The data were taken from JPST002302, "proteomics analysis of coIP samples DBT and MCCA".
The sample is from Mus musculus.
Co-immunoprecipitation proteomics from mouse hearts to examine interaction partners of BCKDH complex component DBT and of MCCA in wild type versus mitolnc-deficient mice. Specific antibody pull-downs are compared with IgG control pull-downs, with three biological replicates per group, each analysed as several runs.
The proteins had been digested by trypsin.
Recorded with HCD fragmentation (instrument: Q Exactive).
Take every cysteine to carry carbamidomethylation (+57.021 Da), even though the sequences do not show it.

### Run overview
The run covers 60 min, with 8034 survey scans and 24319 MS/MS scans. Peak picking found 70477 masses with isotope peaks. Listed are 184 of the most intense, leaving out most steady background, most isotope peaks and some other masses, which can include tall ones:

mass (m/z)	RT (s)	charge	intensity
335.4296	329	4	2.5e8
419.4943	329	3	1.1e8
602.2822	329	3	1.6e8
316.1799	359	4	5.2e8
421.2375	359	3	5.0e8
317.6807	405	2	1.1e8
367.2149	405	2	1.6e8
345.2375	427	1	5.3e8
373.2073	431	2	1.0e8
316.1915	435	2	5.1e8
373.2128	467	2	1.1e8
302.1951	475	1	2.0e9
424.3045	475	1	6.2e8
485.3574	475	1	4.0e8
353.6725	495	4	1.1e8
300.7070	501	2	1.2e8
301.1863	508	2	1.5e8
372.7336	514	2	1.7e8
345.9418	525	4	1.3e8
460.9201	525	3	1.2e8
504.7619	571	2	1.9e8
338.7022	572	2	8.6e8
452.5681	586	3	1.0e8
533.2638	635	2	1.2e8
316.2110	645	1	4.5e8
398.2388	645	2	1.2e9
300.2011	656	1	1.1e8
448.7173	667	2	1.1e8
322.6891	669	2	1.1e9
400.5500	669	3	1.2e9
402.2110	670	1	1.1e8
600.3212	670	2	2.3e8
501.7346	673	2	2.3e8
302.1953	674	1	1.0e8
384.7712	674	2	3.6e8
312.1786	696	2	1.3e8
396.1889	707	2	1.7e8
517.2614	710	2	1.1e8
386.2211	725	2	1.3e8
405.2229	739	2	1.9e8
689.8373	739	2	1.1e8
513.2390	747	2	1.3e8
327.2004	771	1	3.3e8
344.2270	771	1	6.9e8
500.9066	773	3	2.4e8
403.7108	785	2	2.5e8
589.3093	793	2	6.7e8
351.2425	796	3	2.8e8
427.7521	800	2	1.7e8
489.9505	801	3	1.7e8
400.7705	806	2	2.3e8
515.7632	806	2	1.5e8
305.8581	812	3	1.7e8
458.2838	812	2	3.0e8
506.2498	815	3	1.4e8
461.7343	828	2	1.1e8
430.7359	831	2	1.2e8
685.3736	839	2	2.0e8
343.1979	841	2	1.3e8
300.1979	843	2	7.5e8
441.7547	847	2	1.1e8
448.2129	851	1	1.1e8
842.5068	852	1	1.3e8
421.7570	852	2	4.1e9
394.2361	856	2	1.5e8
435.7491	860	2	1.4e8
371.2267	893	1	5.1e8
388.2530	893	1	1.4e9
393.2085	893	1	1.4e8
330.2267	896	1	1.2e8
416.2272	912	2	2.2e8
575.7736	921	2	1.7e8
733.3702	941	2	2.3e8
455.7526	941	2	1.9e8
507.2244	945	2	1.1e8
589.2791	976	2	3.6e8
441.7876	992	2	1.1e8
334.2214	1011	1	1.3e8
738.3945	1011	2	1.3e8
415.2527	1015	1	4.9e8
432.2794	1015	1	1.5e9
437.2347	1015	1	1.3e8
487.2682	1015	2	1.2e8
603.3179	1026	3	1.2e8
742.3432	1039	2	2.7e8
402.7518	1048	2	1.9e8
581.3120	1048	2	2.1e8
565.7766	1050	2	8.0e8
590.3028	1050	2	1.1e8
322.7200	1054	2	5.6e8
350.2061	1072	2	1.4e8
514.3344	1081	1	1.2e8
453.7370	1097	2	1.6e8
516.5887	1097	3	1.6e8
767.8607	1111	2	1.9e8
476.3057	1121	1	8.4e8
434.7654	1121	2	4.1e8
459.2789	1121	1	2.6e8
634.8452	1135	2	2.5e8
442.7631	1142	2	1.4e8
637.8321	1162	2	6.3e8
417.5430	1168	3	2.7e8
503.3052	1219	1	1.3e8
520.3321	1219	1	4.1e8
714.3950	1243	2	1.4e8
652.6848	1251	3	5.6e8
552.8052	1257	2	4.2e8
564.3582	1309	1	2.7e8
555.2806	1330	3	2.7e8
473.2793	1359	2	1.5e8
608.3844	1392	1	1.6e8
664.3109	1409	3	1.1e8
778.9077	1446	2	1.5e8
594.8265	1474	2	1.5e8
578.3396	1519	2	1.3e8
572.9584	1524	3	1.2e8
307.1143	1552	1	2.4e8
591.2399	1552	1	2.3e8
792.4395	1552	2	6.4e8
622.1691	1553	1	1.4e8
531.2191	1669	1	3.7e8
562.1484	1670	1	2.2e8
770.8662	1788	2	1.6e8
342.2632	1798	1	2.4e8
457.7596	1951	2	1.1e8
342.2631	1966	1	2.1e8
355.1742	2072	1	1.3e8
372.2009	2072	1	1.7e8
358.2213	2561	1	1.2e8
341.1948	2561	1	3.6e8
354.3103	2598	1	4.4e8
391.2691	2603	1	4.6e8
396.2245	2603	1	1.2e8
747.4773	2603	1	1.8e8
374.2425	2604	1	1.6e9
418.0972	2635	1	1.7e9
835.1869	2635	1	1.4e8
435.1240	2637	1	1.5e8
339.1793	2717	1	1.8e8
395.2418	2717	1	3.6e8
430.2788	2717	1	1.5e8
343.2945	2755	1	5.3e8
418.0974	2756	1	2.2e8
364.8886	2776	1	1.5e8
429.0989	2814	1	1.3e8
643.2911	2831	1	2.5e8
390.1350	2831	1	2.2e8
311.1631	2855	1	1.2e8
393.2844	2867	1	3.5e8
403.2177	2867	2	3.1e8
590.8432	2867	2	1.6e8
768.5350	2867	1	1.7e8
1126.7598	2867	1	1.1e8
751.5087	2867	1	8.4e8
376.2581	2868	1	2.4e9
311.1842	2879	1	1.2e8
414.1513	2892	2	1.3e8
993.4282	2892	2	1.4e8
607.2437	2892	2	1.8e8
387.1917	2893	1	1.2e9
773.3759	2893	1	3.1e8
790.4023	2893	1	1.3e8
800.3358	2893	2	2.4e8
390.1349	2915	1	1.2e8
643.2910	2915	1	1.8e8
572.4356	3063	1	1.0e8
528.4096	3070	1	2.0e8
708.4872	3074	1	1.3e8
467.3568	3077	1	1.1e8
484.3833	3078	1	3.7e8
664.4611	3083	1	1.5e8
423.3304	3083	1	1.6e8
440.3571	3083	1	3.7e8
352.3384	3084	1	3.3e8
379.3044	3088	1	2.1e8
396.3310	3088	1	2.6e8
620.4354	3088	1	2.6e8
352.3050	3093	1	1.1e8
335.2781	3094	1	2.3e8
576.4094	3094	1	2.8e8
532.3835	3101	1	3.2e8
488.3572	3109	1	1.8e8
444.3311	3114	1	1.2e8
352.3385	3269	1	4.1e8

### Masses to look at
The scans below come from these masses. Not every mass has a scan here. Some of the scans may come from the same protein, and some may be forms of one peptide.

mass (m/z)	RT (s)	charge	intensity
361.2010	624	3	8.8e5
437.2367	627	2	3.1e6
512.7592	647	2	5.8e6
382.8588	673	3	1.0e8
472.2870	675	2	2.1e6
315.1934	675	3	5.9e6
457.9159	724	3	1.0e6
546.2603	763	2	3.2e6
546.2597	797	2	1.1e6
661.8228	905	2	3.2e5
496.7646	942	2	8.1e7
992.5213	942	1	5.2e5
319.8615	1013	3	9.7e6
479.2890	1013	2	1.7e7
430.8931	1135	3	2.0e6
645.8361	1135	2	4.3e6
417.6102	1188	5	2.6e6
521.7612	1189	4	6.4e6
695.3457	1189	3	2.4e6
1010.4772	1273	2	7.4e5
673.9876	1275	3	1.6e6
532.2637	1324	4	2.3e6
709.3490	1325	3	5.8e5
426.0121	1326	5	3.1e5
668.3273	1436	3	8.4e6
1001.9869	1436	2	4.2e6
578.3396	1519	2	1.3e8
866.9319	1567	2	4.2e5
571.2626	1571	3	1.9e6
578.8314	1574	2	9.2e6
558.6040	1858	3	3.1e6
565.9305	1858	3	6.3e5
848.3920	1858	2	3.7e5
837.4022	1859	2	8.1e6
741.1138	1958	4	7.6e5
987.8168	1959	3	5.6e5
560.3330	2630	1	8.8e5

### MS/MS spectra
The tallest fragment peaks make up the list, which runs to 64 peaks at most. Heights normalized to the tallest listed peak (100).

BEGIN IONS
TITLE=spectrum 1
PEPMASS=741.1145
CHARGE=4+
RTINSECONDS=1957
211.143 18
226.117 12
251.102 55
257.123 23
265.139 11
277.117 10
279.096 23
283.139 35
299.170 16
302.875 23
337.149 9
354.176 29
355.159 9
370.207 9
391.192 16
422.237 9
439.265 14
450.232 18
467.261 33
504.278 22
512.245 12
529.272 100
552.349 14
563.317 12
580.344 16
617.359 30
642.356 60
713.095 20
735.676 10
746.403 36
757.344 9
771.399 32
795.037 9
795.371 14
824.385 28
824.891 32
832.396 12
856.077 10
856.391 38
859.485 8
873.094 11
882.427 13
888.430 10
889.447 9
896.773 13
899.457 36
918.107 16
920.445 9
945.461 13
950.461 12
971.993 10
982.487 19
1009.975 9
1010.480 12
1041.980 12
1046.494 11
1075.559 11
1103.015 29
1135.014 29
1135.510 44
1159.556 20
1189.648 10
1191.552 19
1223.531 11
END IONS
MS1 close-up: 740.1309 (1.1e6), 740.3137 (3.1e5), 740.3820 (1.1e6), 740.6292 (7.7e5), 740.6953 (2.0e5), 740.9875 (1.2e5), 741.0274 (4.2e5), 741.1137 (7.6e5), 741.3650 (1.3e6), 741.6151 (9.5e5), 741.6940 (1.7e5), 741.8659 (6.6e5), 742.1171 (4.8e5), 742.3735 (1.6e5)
Sequence: unknown

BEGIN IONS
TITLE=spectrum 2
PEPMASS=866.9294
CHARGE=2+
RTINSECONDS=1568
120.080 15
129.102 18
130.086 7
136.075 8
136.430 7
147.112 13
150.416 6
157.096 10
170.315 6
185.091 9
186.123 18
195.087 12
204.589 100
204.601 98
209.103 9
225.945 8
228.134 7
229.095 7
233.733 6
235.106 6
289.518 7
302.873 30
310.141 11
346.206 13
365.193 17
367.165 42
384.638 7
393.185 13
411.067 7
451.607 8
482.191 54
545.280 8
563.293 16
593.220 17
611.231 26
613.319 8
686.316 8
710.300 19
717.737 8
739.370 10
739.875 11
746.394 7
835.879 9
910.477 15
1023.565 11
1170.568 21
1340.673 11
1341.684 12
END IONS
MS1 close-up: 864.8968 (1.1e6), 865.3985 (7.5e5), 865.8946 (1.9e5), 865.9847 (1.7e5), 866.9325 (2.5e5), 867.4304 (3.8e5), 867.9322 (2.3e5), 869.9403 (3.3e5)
Sequence: unassigned

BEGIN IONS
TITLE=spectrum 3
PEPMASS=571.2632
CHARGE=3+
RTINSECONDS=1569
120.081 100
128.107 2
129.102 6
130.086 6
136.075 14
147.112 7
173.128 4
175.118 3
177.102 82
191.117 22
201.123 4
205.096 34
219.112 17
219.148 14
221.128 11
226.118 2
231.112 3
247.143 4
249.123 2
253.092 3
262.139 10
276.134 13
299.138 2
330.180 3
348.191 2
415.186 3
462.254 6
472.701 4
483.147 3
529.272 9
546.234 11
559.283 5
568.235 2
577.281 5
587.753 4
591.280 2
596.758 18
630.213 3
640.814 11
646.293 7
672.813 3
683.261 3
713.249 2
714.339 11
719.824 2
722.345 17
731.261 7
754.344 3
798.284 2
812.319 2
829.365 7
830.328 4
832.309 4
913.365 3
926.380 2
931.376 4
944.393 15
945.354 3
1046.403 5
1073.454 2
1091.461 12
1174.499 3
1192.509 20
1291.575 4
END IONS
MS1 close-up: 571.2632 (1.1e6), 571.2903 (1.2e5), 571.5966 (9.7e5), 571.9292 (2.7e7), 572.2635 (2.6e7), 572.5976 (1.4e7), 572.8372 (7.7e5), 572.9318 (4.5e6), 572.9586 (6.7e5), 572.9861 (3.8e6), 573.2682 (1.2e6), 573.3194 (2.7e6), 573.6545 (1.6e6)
Sequence: unknown

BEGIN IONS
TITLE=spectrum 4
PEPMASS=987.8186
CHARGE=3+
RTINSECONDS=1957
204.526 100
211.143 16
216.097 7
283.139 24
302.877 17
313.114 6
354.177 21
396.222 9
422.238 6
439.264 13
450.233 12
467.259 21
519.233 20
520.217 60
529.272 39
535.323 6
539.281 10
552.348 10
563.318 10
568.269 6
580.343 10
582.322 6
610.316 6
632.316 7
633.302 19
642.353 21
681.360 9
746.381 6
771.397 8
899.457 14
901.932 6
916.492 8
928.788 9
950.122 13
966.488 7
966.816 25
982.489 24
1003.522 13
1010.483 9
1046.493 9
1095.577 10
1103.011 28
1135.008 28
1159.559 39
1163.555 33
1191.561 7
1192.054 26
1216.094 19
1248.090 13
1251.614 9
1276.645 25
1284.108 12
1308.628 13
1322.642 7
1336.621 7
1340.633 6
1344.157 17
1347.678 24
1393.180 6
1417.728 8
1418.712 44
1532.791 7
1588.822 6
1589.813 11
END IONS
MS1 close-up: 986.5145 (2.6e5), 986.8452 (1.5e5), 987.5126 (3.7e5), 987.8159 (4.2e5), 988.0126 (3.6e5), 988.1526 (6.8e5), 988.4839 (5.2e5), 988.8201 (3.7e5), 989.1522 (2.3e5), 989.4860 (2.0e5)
Sequence: LPANALLGEENKGFYYLM[+15.9949]QELPQER plus a sodium ion in place of a proton (+21.982 Da), site not determined, 0.90
Protein: Long-chain specific acyl-CoA dehydrogenase, mitochondrial (Acadl, P51174)
Peak annotations:
mz,ion
211.143,b2
283.139,internal PAN
354.177,internal PANA
396.222,b4
439.264,a5
450.233,y7²⁺
467.259,b5
529.272,y4
552.348,a6
563.318,b6-NH3
580.343,b6
642.353,y5
771.397,y6
899.457,y7
901.932,b16²⁺
950.122,y24³⁺
966.488,prec-CH4SO³⁺
982.489,y8-CH4SO
1046.493,y8
1095.577,y9-CH4SO
1103.011,y18-CH4SO²⁺
1135.008,y18²⁺
1159.559,y9
1191.561,y19²⁺
1216.094,y20-CH4SO²⁺
1248.090,y20²⁺
1308.628,y22-CH4SO²⁺
1322.642,y10
1340.633,y22²⁺

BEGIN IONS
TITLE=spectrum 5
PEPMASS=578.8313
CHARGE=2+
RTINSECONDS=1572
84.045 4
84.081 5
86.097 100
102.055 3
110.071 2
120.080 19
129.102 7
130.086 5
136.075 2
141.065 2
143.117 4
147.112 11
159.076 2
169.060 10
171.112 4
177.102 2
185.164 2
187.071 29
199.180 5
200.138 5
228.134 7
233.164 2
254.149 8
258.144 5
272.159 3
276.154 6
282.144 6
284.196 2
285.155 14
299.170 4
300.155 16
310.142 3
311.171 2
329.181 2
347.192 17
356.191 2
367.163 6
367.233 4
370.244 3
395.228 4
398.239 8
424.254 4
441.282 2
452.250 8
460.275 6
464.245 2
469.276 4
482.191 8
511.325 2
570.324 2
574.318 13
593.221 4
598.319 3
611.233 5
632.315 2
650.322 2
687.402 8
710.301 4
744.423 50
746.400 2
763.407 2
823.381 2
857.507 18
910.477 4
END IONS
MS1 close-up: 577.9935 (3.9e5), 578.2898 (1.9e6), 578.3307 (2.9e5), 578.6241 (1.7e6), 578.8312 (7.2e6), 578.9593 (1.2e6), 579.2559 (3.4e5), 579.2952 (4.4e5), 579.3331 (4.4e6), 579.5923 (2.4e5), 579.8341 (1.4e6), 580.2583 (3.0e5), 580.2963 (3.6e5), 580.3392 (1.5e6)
Sequence: Q[+0.9840]GLLGINIAEK, 0.99
Protein: Long-chain specific acyl-CoA dehydrogenase, mitochondrial (Acadl, P51174)
Peak annotations:
mz,ion
84.045,immonium E-H2O
84.081,immonium K-NH3
86.097,immonium L/I
102.055,a1
129.102,y1-H2O
130.086,y1-NH3
143.117,internal GL-CO
147.112,y1
159.076,a2
169.060,b2-H2O
171.112,internal GL
187.071,b2
200.138,internal IN-CO
228.134,internal IN
258.144,y2-H2O
272.159,a3
276.154,y2
282.144,b3-H2O
284.196,internal GLL
285.155,internal GIN
299.170,internal NIA
300.155,b3
329.181,y3-H2O
347.192,y3
395.228,b4-H2O
398.239,internal LGIN
452.250,b5-H2O
460.275,y4
574.318,y5
687.402,y6
744.423,y7
857.507,y8

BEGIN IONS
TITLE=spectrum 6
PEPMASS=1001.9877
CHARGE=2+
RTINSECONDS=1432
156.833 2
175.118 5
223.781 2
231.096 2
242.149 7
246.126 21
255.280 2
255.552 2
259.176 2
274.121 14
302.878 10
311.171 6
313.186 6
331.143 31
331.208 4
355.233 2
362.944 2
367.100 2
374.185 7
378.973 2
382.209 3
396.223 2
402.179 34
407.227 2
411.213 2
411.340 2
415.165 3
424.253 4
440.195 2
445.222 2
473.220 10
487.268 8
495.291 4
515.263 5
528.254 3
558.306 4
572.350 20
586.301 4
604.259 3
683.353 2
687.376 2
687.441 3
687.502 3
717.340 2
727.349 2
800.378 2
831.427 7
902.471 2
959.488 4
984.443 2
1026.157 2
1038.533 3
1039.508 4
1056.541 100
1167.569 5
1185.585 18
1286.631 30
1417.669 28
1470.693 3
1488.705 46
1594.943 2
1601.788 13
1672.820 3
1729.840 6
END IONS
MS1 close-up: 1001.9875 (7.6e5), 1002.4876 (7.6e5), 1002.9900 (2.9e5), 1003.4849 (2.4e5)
Sequence: CIGAIAMTEPGAGSDLQGVR, 0.99
Protein: Long-chain specific acyl-CoA dehydrogenase, mitochondrial (Acadl, P51174)
Peak annotations:
mz,ion
175.118,y1
231.096,internal TE
242.149,internal LQ
246.126,a2
274.121,b2
313.186,internal GAIA
331.143,b3
331.208,y3
355.233,internal IGAI
374.185,a4
402.179,b4
487.268,a5
515.263,b5
558.306,a6
572.350,y5
586.301,b6
687.376,y6
717.340,b7
800.378,b8-H2O
831.427,y8
902.471,y9
959.488,y10
1038.533,y11-H2O
1039.508,y11-NH3
1056.541,y11
1167.569,y12-H2O
1185.585,y12
1286.631,y13
1417.669,y14
1470.693,y15-H2O
1488.705,y15
1601.788,y16
1672.820,y17
1729.840,y18

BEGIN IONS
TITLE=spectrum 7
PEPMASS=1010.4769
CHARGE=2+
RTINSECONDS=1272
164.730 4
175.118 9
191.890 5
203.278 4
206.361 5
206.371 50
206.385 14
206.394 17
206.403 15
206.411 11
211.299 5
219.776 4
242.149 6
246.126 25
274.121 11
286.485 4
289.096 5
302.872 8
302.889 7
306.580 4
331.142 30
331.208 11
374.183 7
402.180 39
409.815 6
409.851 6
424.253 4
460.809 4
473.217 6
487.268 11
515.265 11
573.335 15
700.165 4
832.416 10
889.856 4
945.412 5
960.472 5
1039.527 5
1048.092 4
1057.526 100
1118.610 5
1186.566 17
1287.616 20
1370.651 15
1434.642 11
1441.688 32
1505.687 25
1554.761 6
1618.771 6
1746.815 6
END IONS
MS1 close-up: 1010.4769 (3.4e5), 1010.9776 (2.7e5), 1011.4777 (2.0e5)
Against scan 6, the neutral mass is about 16.98 Da heavier. Recurring here: that scan's b2, b3, b4, b5, y1 and y3. Moved by the same mass: scan 6's y14 to 1434.642, y15 to 1505.687, y16 to 1618.771, y18 to 1746.815.
Sequence: CIGAIAM[+15.9949]TEPGAGSDLQ[+0.9840]GVR, 0.98
Protein: Long-chain specific acyl-CoA dehydrogenase, mitochondrial (Acadl, P51174)
Peak annotations:
mz,ion
175.118,y1
242.149,internal IGA
246.126,a2
274.121,b2
331.142,b3
331.208,y3
374.183,a4
402.180,b4
487.268,a5
515.265,b5
573.335,y5
832.416,y8
945.412,b9-H2O
960.472,y10
1057.526,y11
1186.566,y12
1287.616,y13
1370.651,y14-CH4SO
1434.642,y14
1441.688,y15-CH4SO
1505.687,y15
1618.771,y16
1746.815,y18

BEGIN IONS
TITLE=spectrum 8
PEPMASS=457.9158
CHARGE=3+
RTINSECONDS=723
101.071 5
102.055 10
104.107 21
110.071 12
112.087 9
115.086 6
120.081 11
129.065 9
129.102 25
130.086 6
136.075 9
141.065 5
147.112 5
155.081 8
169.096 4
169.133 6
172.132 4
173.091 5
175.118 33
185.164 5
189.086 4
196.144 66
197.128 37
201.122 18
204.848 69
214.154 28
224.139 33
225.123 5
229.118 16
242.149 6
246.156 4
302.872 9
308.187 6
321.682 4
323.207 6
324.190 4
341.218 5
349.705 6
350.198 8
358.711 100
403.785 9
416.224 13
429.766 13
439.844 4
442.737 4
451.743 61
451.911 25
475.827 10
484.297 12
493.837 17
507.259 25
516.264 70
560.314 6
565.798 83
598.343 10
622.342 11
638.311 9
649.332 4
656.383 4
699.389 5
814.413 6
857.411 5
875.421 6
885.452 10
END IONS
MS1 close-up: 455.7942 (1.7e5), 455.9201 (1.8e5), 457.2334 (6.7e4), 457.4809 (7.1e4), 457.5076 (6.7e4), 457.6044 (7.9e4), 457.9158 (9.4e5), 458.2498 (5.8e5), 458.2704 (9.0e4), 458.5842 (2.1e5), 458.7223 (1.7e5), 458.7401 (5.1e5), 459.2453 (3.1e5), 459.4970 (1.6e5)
Sequence: QLVEADTNGLRR, 0.99
Protein: Keratin, type I cuticular Ha2 (Krt32, Q62168) (or a close relative), a common contaminant
Peak annotations:
mz,ion
101.071,a1
102.055,immonium E
112.087,immonium R-NH3
175.118,y1
201.122,internal VE-CO
214.154,a2
224.139,b2-H2O
225.123,b2-NH3
229.118,internal VE
242.149,b2
308.187,y5²⁺
323.207,b3-H2O
324.190,b3-NH3
341.218,b3
349.705,y6-H2O²⁺
350.198,y6-NH3²⁺
358.711,y6²⁺
416.224,y7²⁺
442.737,y8-H2O²⁺
451.743,y8²⁺
451.911,prec-H2O³⁺
484.297,y4-NH3
507.259,y9-H2O²⁺
516.264,y9²⁺
565.798,y10²⁺
598.343,y5-NH3
622.342,y11²⁺
638.311,b6-H2O
699.389,y6-NH3
814.413,y7-NH3
885.452,y8-NH3

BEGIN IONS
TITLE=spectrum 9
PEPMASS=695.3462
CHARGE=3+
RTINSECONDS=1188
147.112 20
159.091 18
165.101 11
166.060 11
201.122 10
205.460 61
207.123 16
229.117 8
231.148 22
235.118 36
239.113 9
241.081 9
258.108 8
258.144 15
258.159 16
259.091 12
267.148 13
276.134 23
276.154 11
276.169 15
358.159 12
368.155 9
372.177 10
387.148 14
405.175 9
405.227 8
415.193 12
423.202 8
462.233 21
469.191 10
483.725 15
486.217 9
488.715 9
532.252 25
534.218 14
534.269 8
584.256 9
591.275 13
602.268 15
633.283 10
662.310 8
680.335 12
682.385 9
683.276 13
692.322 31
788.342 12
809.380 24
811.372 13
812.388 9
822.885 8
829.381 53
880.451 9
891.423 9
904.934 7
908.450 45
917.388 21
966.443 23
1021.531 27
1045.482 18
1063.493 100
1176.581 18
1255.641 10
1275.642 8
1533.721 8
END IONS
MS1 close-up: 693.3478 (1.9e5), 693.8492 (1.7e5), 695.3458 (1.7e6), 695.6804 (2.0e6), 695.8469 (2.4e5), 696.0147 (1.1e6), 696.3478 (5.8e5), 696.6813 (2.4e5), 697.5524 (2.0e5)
Sequence: KFFQEEVIPHHTEWEK, 0.99
Protein: Long-chain specific acyl-CoA dehydrogenase, mitochondrial (Acadl, P51174)
Peak annotations:
mz,ion
147.112,y1
159.091,immonium W
201.122,internal EV-CO
207.123,internal PH-CO
229.117,internal EV
235.118,internal PH
239.113,internal HT
241.081,internal EE-H2O
258.108,internal QE
258.144,y2-H2O
258.159,b2-H2O
259.091,internal EE
267.148,b4-H2O²⁺
276.134,internal FQ
276.154,y2
276.169,b2
358.159,internal EEV
368.155,internal HTE
372.177,internal PHH
387.148,internal QEE
405.175,internal FQE
405.227,b3-H2O
415.193,y6²⁺
423.202,internal FFQ
462.233,y3
483.725,y7²⁺
486.217,internal QEEV
532.252,y8²⁺
534.218,internal FQEE
534.269,b4-NH3
591.275,y4
602.268,internal PHHTE
680.335,b5
692.322,y5
788.342,internal PHHTEW
809.380,b6
811.372,y6-H2O
822.885,y13-NH3²⁺
829.381,y6
880.451,a7
891.423,b7-NH3
904.934,b14²⁺
908.450,b7
966.443,y7
1021.531,b8
1045.482,y8-H2O
1063.493,y8
1176.581,y9
1255.641,b10
1275.642,y10
1533.721,y12

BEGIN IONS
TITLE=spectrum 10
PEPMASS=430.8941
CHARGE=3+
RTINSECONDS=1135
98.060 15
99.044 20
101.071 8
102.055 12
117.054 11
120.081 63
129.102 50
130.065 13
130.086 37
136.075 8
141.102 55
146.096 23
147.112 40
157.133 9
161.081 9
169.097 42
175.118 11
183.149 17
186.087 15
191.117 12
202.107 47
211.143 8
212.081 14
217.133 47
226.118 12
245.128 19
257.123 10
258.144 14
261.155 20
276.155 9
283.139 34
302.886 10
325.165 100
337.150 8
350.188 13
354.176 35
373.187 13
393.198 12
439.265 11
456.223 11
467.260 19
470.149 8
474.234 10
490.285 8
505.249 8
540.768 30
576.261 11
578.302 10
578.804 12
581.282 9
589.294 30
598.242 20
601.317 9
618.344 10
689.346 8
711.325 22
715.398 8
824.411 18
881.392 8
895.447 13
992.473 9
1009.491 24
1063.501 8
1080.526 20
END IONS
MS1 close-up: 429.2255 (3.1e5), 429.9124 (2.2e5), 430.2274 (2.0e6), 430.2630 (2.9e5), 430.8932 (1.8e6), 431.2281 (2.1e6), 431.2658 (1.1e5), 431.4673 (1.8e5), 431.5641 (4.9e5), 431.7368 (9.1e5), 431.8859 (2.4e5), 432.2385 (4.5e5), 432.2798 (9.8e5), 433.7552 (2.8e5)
Against scan 4, this peptide measures about 1670.77 Da lighter. Recurring here: that scan's b2 and b5. Moved by the same mass, divided by the ion's charge: scan 4's y22²⁺ to 505.249 (y9²⁺ here), y24³⁺ to 393.198 (y11³⁺ here).
Sequence: LPANALLGEENK with a sodium ion in place of a proton (+21.982 Da); the site is not settled, 0.90
Protein: Long-chain specific acyl-CoA dehydrogenase, mitochondrial (Acadl, P51174)
Peak annotations:
mz,ion
102.055,immonium E
129.102,y1-H2O
130.086,y1-NH3
147.112,y1
183.149,a2
211.143,b2
257.123,internal ANA
261.155,y2
283.139,internal PAN
354.176,internal PANA
393.198,y11³⁺
439.265,a5
467.260,b5
505.249,y9²⁺
540.768,y10²⁺
589.294,y11²⁺
598.242,y5
711.325,y6
824.411,y7
895.447,y8
1009.491,y9
1063.501,y10-NH3
1080.526,y10

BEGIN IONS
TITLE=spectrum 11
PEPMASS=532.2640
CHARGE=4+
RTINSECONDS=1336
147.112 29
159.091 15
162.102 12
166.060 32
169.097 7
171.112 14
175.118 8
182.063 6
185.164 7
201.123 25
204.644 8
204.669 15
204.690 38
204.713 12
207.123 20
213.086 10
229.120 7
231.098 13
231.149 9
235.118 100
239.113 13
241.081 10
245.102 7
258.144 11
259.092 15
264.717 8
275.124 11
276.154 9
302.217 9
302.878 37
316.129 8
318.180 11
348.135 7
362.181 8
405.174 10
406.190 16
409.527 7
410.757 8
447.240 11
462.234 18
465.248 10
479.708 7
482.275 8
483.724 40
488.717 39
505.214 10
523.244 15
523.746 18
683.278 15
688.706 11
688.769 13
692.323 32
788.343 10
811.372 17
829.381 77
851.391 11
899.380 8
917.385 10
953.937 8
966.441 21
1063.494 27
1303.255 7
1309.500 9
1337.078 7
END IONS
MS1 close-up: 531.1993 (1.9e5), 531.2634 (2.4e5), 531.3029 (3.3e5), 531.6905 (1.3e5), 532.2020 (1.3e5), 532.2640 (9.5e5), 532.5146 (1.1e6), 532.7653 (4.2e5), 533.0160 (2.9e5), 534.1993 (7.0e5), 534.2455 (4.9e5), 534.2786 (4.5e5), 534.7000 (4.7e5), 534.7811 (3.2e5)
Compared with scan 9, the neutral mass is about 42.01 Da heavier. Recurring here: that scan's y1, y2, y3, y5, y6, y7, y7²⁺ and y8. Shifted by that mass: that scan's b2 to 318.180, b6 to 851.391.
Sequence: [+42.0106]-KFFQEEVIPHHTEWEK, 0.65; alternatively K[+42.0106]FFQEEVIPHHTEWEK, 0.30
Same sequence; the site is what is uncertain.
Protein: Long-chain specific acyl-CoA dehydrogenase, mitochondrial (Acadl, P51174)
Peak annotations (top candidate):
mz,ion
147.112,y1
159.091,immonium W
171.112,b1
258.144,y2-H2O
276.154,y2
318.180,b2
405.174,internal FQE
406.190,y6-H2O²⁺
447.240,b3-H2O
462.234,y3
465.248,b3
483.724,y7²⁺
505.214,internal HHTE
523.244,y8-H2O²⁺
523.746,y8-H2O²⁺+i
692.323,y5
788.343,internal PHHTEW
811.372,y6-H2O
829.381,y6
851.391,b6
966.441,y7
1063.494,y8

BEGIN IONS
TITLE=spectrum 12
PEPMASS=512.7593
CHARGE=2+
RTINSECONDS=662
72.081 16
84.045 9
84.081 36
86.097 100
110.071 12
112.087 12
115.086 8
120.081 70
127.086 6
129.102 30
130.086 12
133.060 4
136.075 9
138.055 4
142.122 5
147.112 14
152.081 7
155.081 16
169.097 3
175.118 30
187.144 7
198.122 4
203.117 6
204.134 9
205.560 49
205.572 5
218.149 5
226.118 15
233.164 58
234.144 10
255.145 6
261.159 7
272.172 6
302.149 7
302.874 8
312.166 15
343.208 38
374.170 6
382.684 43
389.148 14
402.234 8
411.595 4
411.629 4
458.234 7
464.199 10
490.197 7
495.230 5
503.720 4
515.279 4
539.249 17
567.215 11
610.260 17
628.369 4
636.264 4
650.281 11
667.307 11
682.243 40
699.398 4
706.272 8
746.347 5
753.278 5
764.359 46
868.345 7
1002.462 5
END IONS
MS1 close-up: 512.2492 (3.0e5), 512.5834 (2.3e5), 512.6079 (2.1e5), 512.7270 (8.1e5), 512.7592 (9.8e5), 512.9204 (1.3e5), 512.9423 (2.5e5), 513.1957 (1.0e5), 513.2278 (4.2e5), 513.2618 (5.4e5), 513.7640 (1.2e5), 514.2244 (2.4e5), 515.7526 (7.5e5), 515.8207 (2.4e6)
Sequence: FIPQM[+31.9898]TAGK, 0.85
Protein: Long-chain specific acyl-CoA dehydrogenase, mitochondrial (Acadl, P51174)
Peak annotations:
mz,ion
84.045,immonium Q-NH3
84.081,immonium K-NH3
86.097,immonium L/I
120.081,immonium F
129.102,y1-H2O
130.086,y1-NH3
147.112,y1
198.122,internal PQ-CO
204.134,y2
226.118,internal PQ
233.164,a2
261.159,b2
374.170,y7-NH3²⁺
382.684,y7²⁺
389.148,internal PQM[+31.9898]
490.197,internal PQM[+31.9898]T
539.249,y5
650.281,y6-NH3
667.307,y6
746.347,y7-H2O
764.359,y7

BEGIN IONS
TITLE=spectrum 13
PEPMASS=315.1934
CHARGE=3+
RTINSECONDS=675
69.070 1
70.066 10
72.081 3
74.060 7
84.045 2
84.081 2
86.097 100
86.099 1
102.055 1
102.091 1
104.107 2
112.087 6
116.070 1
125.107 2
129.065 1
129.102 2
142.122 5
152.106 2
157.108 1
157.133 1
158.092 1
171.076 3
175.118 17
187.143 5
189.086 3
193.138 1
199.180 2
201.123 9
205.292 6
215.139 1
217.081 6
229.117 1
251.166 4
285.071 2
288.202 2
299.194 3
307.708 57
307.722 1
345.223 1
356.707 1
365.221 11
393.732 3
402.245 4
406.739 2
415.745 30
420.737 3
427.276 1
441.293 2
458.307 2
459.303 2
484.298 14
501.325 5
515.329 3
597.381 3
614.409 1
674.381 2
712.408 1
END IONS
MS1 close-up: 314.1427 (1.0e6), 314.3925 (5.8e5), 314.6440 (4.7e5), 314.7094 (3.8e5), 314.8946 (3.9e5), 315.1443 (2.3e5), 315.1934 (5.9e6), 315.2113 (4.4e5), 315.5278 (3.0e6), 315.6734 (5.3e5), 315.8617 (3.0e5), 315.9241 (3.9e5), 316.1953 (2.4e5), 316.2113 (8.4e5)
Sequence: LTDIGIRR, 0.99
Protein: a variant or close relative of Long-chain specific acyl-CoA dehydrogenase, mitochondrial (Acadl, P51174)
Peak annotations:
mz,ion
74.060,immonium T
86.097,immonium L/I
112.087,immonium R-NH3
157.108,y1-H2O
158.092,y1-NH3
175.118,y1
187.143,a2
189.086,internal TD-CO
201.123,internal DI-CO
215.139,b2
217.081,internal TD
229.117,internal DI
251.166,y4²⁺
299.194,y5-NH3²⁺
307.708,y5²⁺
356.707,y6-NH3²⁺
365.221,y6²⁺
406.739,y7-H2O²⁺
415.745,y7²⁺
427.276,y3-NH3
484.298,y4-NH3
501.325,y4
597.381,y5-NH3
614.409,y5
712.408,y6-NH3

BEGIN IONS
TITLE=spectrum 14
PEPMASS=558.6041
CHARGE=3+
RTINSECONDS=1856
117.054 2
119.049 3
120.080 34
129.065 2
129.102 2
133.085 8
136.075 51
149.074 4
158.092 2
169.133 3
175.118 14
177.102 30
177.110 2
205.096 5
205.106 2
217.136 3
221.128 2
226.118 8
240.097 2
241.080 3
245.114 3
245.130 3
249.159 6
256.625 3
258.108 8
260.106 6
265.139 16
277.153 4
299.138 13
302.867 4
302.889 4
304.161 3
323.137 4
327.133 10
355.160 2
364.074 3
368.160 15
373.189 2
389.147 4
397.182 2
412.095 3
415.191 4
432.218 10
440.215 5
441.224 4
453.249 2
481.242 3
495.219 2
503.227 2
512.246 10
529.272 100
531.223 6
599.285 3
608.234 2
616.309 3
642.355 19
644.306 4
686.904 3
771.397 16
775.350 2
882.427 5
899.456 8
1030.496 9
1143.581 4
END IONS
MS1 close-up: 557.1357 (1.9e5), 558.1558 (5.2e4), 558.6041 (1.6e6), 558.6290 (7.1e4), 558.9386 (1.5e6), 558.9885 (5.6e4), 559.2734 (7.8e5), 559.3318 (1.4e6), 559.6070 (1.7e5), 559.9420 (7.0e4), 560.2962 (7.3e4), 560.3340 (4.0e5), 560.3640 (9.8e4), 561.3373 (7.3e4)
Against scan 4, this peptide measures about 1287.64 Da lighter. The peaks in common include scan 4's y4, y5, y6 and y7.
Sequence: GFYYLMQELPQER, 0.99
Protein: Long-chain specific acyl-CoA dehydrogenase, mitochondrial (Acadl, P51174)
Peak annotations:
mz,ion
120.080,immonium F
136.075,immonium Y
158.092,y1-NH3
175.118,y1
177.102,a2
205.096,b2
217.136,internal LM-CO
226.118,internal PQ
240.097,internal QE-H2O
245.130,internal LM
249.159,internal YL-CO
256.625,y4-NH3²⁺
258.108,internal QE
260.106,internal MQ
265.139,y4²⁺
277.153,internal YL
299.138,internal YY-CO
304.161,y2
327.133,internal YY
355.160,internal PQE
368.160,b3
373.189,internal LMQ
389.147,internal MQE
415.191,y3-NH3
432.218,y3
440.215,internal YYL
441.224,y7-H2O²⁺
503.227,a4
512.246,y4-NH3
529.272,y4
531.223,b4
616.309,a5
642.355,y5
644.306,b5
771.397,y6
775.350,b6
882.427,y7-NH3
899.456,y7
1030.496,y8
1143.581,y9

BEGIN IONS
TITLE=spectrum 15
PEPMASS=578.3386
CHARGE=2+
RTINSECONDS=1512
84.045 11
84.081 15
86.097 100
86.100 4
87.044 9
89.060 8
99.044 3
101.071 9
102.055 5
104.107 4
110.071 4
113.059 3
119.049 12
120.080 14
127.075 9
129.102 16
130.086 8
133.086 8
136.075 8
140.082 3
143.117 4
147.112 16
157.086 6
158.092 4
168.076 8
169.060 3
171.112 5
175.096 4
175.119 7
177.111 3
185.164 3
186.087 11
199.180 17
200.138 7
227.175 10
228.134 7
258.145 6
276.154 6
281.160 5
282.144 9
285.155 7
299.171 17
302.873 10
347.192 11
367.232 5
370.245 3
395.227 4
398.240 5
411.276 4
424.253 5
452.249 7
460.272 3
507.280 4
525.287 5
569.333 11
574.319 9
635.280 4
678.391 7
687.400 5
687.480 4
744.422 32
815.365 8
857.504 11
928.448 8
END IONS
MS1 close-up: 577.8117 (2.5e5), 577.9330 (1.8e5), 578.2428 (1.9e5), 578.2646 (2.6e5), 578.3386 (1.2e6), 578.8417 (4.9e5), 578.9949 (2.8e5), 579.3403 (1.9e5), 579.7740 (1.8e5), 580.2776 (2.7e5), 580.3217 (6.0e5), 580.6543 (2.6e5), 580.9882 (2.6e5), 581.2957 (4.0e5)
Relative to scan 5, this peptide measures about 0.99 Da lighter. Recurring here: that scan's y1, y2, y3, y4, y5, y6, y7 and y8. Moved by the same mass: that scan's b2 to 186.087, b3 to 299.171.
Sequence: QGLLGINIAEK, 0.99
Protein: Long-chain specific acyl-CoA dehydrogenase, mitochondrial (Acadl, P51174)
Peak annotations:
mz,ion
84.045,immonium E-H2O
84.081,immonium K-NH3
86.097,immonium L/I
101.071,a1
102.055,immonium E
129.102,y1-H2O
130.086,y1-NH3
143.117,internal GL-CO
147.112,y1
158.092,a2
168.076,b2-H2O
169.060,b2-NH3
171.112,internal GL
186.087,b2
199.180,internal LL-CO
200.138,internal IN-CO
227.175,internal LL
228.134,internal IN
258.145,y2-H2O
276.154,y2
281.160,b3-H2O
282.144,b3-NH3
285.155,internal GIN
299.171,b3
347.192,y3
395.227,b4-NH3
398.240,internal LGIN
452.249,b5-NH3
460.272,y4
569.333,prec-H2O²⁺
574.319,y5
678.391,b7-H2O
687.400,y6
744.422,y7
857.504,y8

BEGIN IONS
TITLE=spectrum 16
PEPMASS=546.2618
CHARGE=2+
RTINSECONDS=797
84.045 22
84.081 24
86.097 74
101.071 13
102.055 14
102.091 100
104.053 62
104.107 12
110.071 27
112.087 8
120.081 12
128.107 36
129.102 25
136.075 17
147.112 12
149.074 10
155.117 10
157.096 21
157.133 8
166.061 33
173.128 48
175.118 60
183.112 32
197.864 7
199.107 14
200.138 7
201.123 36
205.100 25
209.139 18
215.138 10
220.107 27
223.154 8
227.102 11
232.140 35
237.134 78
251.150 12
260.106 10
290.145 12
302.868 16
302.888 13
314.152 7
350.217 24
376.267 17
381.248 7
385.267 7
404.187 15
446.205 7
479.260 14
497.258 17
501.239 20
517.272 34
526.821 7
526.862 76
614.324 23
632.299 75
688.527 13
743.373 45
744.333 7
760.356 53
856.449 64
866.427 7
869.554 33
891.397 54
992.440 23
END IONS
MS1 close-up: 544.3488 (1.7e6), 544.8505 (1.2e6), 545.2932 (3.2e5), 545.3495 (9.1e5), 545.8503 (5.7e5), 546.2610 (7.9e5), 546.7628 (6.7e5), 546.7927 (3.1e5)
Sequence: VTMQN[+0.9840]LNN[+0.9840]R, 0.98
Protein: Keratin, type I cytoskeletal 28 (Krt28, A6BLY7) (or a close relative), a common contaminant
Peak annotations:
mz,ion
84.045,immonium Q-NH3
86.097,immonium L/I
101.071,immonium Q
104.053,immonium M
112.087,immonium R-NH3
173.128,a2
175.118,y1
183.112,b2-H2O
201.123,b2
290.145,y2
314.152,b3-H2O
404.187,y3
446.205,y7²⁺
517.272,y4
632.299,y5
760.356,y6
891.397,y7
992.440,y8

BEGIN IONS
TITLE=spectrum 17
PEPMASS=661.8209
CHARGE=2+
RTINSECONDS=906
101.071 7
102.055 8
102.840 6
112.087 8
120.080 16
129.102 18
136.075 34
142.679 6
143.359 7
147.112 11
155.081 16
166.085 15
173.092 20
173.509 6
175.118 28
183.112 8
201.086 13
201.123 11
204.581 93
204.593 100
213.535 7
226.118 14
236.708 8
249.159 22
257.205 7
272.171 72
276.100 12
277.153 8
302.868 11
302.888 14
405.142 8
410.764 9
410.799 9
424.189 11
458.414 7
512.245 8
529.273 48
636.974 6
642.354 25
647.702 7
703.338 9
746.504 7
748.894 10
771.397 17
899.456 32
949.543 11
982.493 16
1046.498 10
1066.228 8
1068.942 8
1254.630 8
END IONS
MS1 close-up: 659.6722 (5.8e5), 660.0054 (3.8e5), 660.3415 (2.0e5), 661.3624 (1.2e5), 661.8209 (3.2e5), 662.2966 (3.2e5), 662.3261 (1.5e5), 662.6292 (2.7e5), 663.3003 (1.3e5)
Relative to scan 14, this peptide measures about 351.16 Da lighter. The peaks in common include that scan's y1, y4, y5, y6 and y7. Moved by the same mass: that scan's b6 to 424.189 (b3 here).
Sequence: YLM[+15.9949]QELPQER, 0.99
Protein: Long-chain specific acyl-CoA dehydrogenase, mitochondrial (Acadl, P51174)
Peak annotations:
mz,ion
101.071,immonium Q
102.055,immonium E
112.087,immonium R-NH3
136.075,immonium Y
175.118,y1
249.159,a2
277.153,b2
405.142,internal M[+15.9949]QE
424.189,b3
512.245,y4-NH3
529.273,y4
642.354,y5
771.397,y6
899.456,y7
982.493,y8-CH4SO
1046.498,y8

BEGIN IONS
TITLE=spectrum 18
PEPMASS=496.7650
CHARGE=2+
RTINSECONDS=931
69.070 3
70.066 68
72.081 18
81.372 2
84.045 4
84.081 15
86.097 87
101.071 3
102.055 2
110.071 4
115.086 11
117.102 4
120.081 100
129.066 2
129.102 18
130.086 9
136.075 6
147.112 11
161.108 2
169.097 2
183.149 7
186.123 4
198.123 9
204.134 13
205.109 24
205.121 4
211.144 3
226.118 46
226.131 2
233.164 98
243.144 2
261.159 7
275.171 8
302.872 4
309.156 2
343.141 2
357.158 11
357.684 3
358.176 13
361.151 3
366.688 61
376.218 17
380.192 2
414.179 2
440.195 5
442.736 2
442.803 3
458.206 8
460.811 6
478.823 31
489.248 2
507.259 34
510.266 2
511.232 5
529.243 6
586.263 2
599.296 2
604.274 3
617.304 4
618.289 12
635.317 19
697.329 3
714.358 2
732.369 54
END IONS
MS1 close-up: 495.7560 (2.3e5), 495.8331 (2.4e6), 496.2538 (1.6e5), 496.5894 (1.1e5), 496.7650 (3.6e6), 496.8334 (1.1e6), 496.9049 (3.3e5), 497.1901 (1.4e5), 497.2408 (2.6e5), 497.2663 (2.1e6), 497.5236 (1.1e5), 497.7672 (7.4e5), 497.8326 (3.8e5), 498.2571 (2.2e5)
Against scan 12, the neutral mass is about 31.99 Da lighter. The peaks in common include that scan's b2, y1 and y2. Shifted by that mass, divided by the ion's charge: scan 12's y5 to 507.259, y6 to 635.317, y7 to 732.369, y7²⁺ to 366.688.
Sequence: FIPQMTAGK, 0.99
Protein: Long-chain specific acyl-CoA dehydrogenase, mitochondrial (Acadl, P51174)
Peak annotations:
mz,ion
70.066,immonium P
84.045,immonium Q-NH3
84.081,immonium K-NH3
86.097,immonium L/I
101.071,immonium Q
120.081,immonium F
129.066,internal AG
129.102,y1-H2O
130.086,y1-NH3
147.112,y1
183.149,internal IP-CO
186.123,y2-H2O
198.123,internal PQ-CO
204.134,y2
211.144,internal IP
226.118,internal PQ
233.164,a2
261.159,b2
275.171,y3
309.156,y6-H2O²⁺
343.141,internal QMT-H2O
357.158,internal PQM
357.684,y7-H2O²⁺
358.176,y7-NH3²⁺
361.151,internal QMT
366.688,y7²⁺
376.218,y4
458.206,internal PQMT
489.248,y5-H2O
507.259,y5
529.243,internal PQMTA
586.263,internal PQMTAG
599.296,b5-H2O
617.304,b5
618.289,y6-NH3
635.317,y6
714.358,y7-H2O
732.369,y7

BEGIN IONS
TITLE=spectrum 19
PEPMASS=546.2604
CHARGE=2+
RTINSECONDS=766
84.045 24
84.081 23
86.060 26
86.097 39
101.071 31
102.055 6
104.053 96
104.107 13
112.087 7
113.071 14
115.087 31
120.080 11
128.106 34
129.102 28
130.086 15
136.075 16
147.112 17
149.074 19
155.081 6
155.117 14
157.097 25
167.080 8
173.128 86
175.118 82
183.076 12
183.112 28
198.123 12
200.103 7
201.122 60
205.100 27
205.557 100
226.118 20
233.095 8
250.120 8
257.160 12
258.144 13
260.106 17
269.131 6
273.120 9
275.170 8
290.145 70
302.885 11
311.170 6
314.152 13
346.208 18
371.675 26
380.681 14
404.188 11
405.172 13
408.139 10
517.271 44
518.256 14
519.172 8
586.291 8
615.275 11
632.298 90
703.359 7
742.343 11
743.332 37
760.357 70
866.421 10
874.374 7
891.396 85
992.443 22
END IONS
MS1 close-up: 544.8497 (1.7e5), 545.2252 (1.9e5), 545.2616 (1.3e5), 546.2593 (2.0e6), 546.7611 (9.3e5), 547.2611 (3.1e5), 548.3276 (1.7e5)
Same precursor as scan 16. A modification may sit on another residue here, which would move the fragments between the two sites. Recurring here: scan 16's b2, y1, y2, y5, y6, y7 and y8.
Sequence: VTMQNLN[+0.9840]N[+0.9840]R, 0.95; alternatively VTMQN[+0.9840]LNN[+0.9840]R, 0.05
Same sequence; the site is what is uncertain.
Protein: Keratin, type I cytoskeletal 28 (Krt28, A6BLY7) (or a close relative), a common contaminant
Peak annotations (top candidate):
mz,ion
84.045,immonium Q-NH3
86.097,immonium L/I
101.071,immonium Q
104.053,immonium M
112.087,immonium R-NH3
173.128,a2
175.118,y1
183.112,b2-H2O
201.122,b2
205.100,internal TM-CO
233.095,internal TM
260.106,internal MQ
273.120,y2-NH3
290.145,y2
314.152,b3-H2O
380.681,y6²⁺
405.172,y3
518.256,y4
615.275,y5-NH3
632.298,y5
743.332,y6-NH3
760.357,y6
874.374,y7-NH3
891.396,y7
992.443,y8

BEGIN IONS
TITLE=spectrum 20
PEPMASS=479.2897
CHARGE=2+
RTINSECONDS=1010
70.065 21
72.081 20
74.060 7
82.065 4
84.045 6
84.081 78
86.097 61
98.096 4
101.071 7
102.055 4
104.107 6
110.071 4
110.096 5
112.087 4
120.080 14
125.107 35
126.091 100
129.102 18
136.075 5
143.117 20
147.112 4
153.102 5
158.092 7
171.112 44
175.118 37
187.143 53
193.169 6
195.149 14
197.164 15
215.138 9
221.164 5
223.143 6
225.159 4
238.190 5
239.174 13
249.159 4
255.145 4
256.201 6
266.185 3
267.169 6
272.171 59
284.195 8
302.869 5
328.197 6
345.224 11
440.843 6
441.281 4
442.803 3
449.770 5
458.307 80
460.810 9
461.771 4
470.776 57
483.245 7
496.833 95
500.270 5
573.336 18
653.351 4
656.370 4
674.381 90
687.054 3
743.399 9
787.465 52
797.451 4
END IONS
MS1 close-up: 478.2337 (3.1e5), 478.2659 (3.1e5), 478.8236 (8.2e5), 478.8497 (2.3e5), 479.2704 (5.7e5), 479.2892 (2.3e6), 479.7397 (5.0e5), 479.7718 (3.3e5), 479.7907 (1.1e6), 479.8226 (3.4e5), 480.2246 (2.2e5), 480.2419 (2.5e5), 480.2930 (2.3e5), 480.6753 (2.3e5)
Sequence: [+42.0106]-KLTDIGIR, 0.90
Protein: a variant or close relative of Long-chain specific acyl-CoA dehydrogenase, mitochondrial (Acadl, P51174)
Peak annotations:
mz,ion
74.060,immonium T
84.081,immonium K-NH3
86.097,immonium L/I
112.087,immonium R-NH3
143.117,a1
158.092,y1-NH3
171.112,b1
175.118,y1
187.143,internal LT-CO
215.138,internal LT
256.201,a2
266.185,b2-H2O
267.169,b2-NH3
284.195,b2
328.197,y3-NH3
345.224,y3
441.281,y4-NH3
458.307,y4
470.776,prec-NH3²⁺
483.245,b4-NH3
500.270,b4
573.336,y5
653.351,b6-NH3
656.370,y6-H2O
674.381,y6
787.465,y7

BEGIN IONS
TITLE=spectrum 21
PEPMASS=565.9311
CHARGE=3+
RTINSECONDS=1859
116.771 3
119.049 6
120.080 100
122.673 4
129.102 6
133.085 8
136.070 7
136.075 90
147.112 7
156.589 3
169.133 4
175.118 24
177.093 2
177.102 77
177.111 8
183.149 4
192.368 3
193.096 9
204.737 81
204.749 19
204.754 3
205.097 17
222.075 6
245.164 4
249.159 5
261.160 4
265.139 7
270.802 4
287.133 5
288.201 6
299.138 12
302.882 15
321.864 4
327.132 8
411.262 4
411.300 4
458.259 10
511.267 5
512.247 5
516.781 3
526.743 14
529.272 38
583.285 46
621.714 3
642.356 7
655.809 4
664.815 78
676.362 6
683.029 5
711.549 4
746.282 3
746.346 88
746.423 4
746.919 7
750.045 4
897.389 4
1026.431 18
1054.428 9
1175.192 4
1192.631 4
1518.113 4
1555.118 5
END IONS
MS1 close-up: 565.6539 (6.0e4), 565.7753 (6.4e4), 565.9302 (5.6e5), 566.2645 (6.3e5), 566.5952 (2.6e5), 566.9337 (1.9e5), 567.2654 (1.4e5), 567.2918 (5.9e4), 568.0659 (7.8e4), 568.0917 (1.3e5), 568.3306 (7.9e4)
Against scan 14, the neutral mass is about 21.98 Da heavier. Shared peaks include that scan's b2, y1, y4, y4²⁺ and y5.
Sequence: GFYYLMQELPQER + a sodium ion in place of a proton (+21.982 Da) (site open), 0.90
Protein: Long-chain specific acyl-CoA dehydrogenase, mitochondrial (Acadl, P51174)
Peak annotations:
mz,ion
120.080,immonium F
136.075,immonium Y
175.118,y1
177.102,a2
205.097,b2
265.139,y4²⁺
287.133,y2-NH3
299.138,internal YY-CO
327.132,internal YY
512.247,y4-NH3
526.743,y8²⁺
529.272,y4
583.285,y9²⁺
642.356,y5
655.809,y10-H2O²⁺
664.815,y10²⁺
746.346,y11²⁺
1026.431,a8
1054.428,b8

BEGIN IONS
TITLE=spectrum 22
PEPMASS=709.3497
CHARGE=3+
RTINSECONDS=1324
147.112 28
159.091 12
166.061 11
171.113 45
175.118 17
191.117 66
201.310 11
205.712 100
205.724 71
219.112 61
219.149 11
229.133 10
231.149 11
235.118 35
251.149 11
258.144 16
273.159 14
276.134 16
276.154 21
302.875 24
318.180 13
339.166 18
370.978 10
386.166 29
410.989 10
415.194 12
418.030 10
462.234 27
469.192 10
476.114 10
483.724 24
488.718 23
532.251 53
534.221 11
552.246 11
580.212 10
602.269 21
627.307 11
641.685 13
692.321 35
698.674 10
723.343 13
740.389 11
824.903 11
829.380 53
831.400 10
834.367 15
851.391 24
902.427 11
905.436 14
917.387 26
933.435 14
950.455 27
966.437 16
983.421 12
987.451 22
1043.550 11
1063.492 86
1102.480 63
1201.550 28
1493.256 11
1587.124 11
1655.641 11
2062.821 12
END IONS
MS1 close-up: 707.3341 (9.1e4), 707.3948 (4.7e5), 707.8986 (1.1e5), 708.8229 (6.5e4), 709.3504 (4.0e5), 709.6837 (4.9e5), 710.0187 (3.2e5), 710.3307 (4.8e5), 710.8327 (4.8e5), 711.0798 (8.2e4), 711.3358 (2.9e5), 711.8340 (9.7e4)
Against scan 9, the neutral mass is about 42.01 Da heavier. Shared peaks include that scan's y3, y5, y6, y6²⁺, y7, y7²⁺, y8 and y8²⁺. Shifted by that mass: that scan's b2 to 318.180, b6 to 851.391, b7 to 950.455.
Sequence: [+42.0106]-KFFQEEVIPHHTEWEK, 0.85; alternatively K[+42.0106]FFQEEVIPHHTEWEK, 0.10
Same sequence; the site is what is uncertain.
Protein: Long-chain specific acyl-CoA dehydrogenase, mitochondrial (Acadl, P51174)
Peak annotations (top candidate):
mz,ion
147.112,y1
159.091,immonium W
171.113,b1
258.144,y2-H2O
276.154,y2
318.180,b2
415.194,y6²⁺
462.234,y3
483.724,y7²⁺
532.251,y8²⁺
534.221,internal FQEE
552.246,internal FFQE
602.269,internal PHHTE
692.321,y5
829.380,y6
831.400,y13²⁺
834.367,b6-NH3
851.391,b6
933.435,b7-NH3
950.455,b7
966.437,y7
1063.492,y8

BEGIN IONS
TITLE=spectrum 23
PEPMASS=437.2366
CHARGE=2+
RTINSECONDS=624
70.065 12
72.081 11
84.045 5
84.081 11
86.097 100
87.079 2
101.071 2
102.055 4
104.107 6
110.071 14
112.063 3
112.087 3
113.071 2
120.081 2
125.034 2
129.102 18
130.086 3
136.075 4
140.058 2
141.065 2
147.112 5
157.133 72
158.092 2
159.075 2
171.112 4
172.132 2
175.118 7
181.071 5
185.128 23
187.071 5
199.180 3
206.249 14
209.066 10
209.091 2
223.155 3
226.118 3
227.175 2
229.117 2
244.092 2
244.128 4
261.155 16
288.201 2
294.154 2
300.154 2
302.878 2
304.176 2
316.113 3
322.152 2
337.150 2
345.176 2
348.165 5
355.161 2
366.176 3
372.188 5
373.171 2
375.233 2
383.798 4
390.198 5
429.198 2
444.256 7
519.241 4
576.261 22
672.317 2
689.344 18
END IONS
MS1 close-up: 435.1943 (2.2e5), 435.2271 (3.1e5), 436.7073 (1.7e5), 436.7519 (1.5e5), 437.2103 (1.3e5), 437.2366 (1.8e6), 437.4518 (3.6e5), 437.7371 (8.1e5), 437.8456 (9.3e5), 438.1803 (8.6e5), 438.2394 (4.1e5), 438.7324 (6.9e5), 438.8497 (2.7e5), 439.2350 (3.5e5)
Sequence: ALLGEENK, 0.99
Protein: Long-chain specific acyl-CoA dehydrogenase, mitochondrial (Acadl, P51174)
Peak annotations:
mz,ion
84.045,immonium E-H2O
84.081,immonium K-NH3
86.097,immonium L/I
102.055,immonium E
129.102,y1-H2O
130.086,y1-NH3
147.112,y1
157.133,a2
159.075,internal GE-CO
171.112,internal LG
185.128,b2
187.071,internal GE
199.180,internal LL-CO
227.175,internal LL
244.092,internal EN
244.128,y2-NH3
261.155,y2
300.154,internal LGE
316.113,internal GEE
345.176,y6²⁺
372.188,y3-H2O
373.171,y3-NH3
390.198,y3
429.198,internal LGEE
519.241,y4
576.261,y5
672.317,y6-NH3
689.344,y6

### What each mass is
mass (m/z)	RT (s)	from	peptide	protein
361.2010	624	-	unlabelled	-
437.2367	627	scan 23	ALLGEENK	Acadl
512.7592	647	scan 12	FIPQM[+31.9898]TAGK	Acadl
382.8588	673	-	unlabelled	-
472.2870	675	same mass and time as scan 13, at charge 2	LTDIGIRR	a variant or close relative of Acadl
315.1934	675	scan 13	LTDIGIRR	a variant or close relative of Acadl
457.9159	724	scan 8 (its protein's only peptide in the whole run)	QLVEADTNGLRR	Krt32 (or a close relative), a contaminant (rests on one peptide)
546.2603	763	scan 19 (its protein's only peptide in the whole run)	VTMQNLN[+0.9840]N[+0.9840]R (site uncertain)	Krt28 (or a close relative), a contaminant (rests on one peptide)
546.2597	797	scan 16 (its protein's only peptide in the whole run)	VTMQN[+0.9840]LNN[+0.9840]R	Krt28 (or a close relative), a contaminant (rests on one peptide)
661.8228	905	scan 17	YLM[+15.9949]QELPQER	Acadl
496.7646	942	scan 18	FIPQMTAGK	Acadl
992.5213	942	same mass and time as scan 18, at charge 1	FIPQMTAGK	Acadl
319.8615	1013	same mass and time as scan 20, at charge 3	[+42.0106]-KLTDIGIR	a variant or close relative of Acadl
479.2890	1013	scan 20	[+42.0106]-KLTDIGIR	a variant or close relative of Acadl
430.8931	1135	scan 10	LPANALLGEENK, carrying a sodium ion in place of a proton (+21.982 Da) at an undetermined site	Acadl
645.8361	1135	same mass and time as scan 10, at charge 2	LPANALLGEENK + a sodium ion in place of a proton (+21.982 Da) (site open)	Acadl
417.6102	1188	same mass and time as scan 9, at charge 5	KFFQEEVIPHHTEWEK	Acadl
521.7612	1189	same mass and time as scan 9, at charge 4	KFFQEEVIPHHTEWEK	Acadl
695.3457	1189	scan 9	KFFQEEVIPHHTEWEK	Acadl
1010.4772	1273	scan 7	CIGAIAM[+15.9949]TEPGAGSDLQ[+0.9840]GVR	Acadl
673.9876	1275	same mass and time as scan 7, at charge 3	CIGAIAM[+15.9949]TEPGAGSDLQ[+0.9840]GVR	Acadl
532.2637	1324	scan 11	[+42.0106]-KFFQEEVIPHHTEWEK (site uncertain)	Acadl
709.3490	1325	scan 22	[+42.0106]-KFFQEEVIPHHTEWEK (site uncertain)	Acadl
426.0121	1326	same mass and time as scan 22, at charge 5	[+42.0106]-KFFQEEVIPHHTEWEK (site uncertain)	Acadl
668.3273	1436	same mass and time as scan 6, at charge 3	CIGAIAMTEPGAGSDLQGVR	Acadl
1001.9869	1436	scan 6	CIGAIAMTEPGAGSDLQGVR	Acadl
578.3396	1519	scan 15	QGLLGINIAEK	Acadl
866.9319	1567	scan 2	unlabelled	-
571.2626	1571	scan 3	unlabelled	-
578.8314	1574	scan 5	Q[+0.9840]GLLGINIAEK	Acadl
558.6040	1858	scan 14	GFYYLMQELPQER	Acadl
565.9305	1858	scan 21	GFYYLMQELPQER + a sodium ion in place of a proton (+21.982 Da) (site open)	Acadl
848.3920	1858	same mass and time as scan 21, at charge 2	GFYYLMQELPQER with a sodium ion in place of a proton (+21.982 Da) (unlocalised)	Acadl
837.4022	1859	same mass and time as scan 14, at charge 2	GFYYLMQELPQER	Acadl
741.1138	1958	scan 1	unlabelled	-
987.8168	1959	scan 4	LPANALLGEENKGFYYLM[+15.9949]QELPQER plus a sodium ion in place of a proton (+21.982 Da), site not determined	Acadl
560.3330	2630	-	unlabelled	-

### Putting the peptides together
- Scans 4, 5, 6, 7, 9, 10, 11, 12, 13, 14, 15, 17, 18, 20, 21, 22 and 23: 11 peptides of Long-chain specific acyl-CoA dehydrogenase, mitochondrial (Acadl, P51174) or of its close relatives.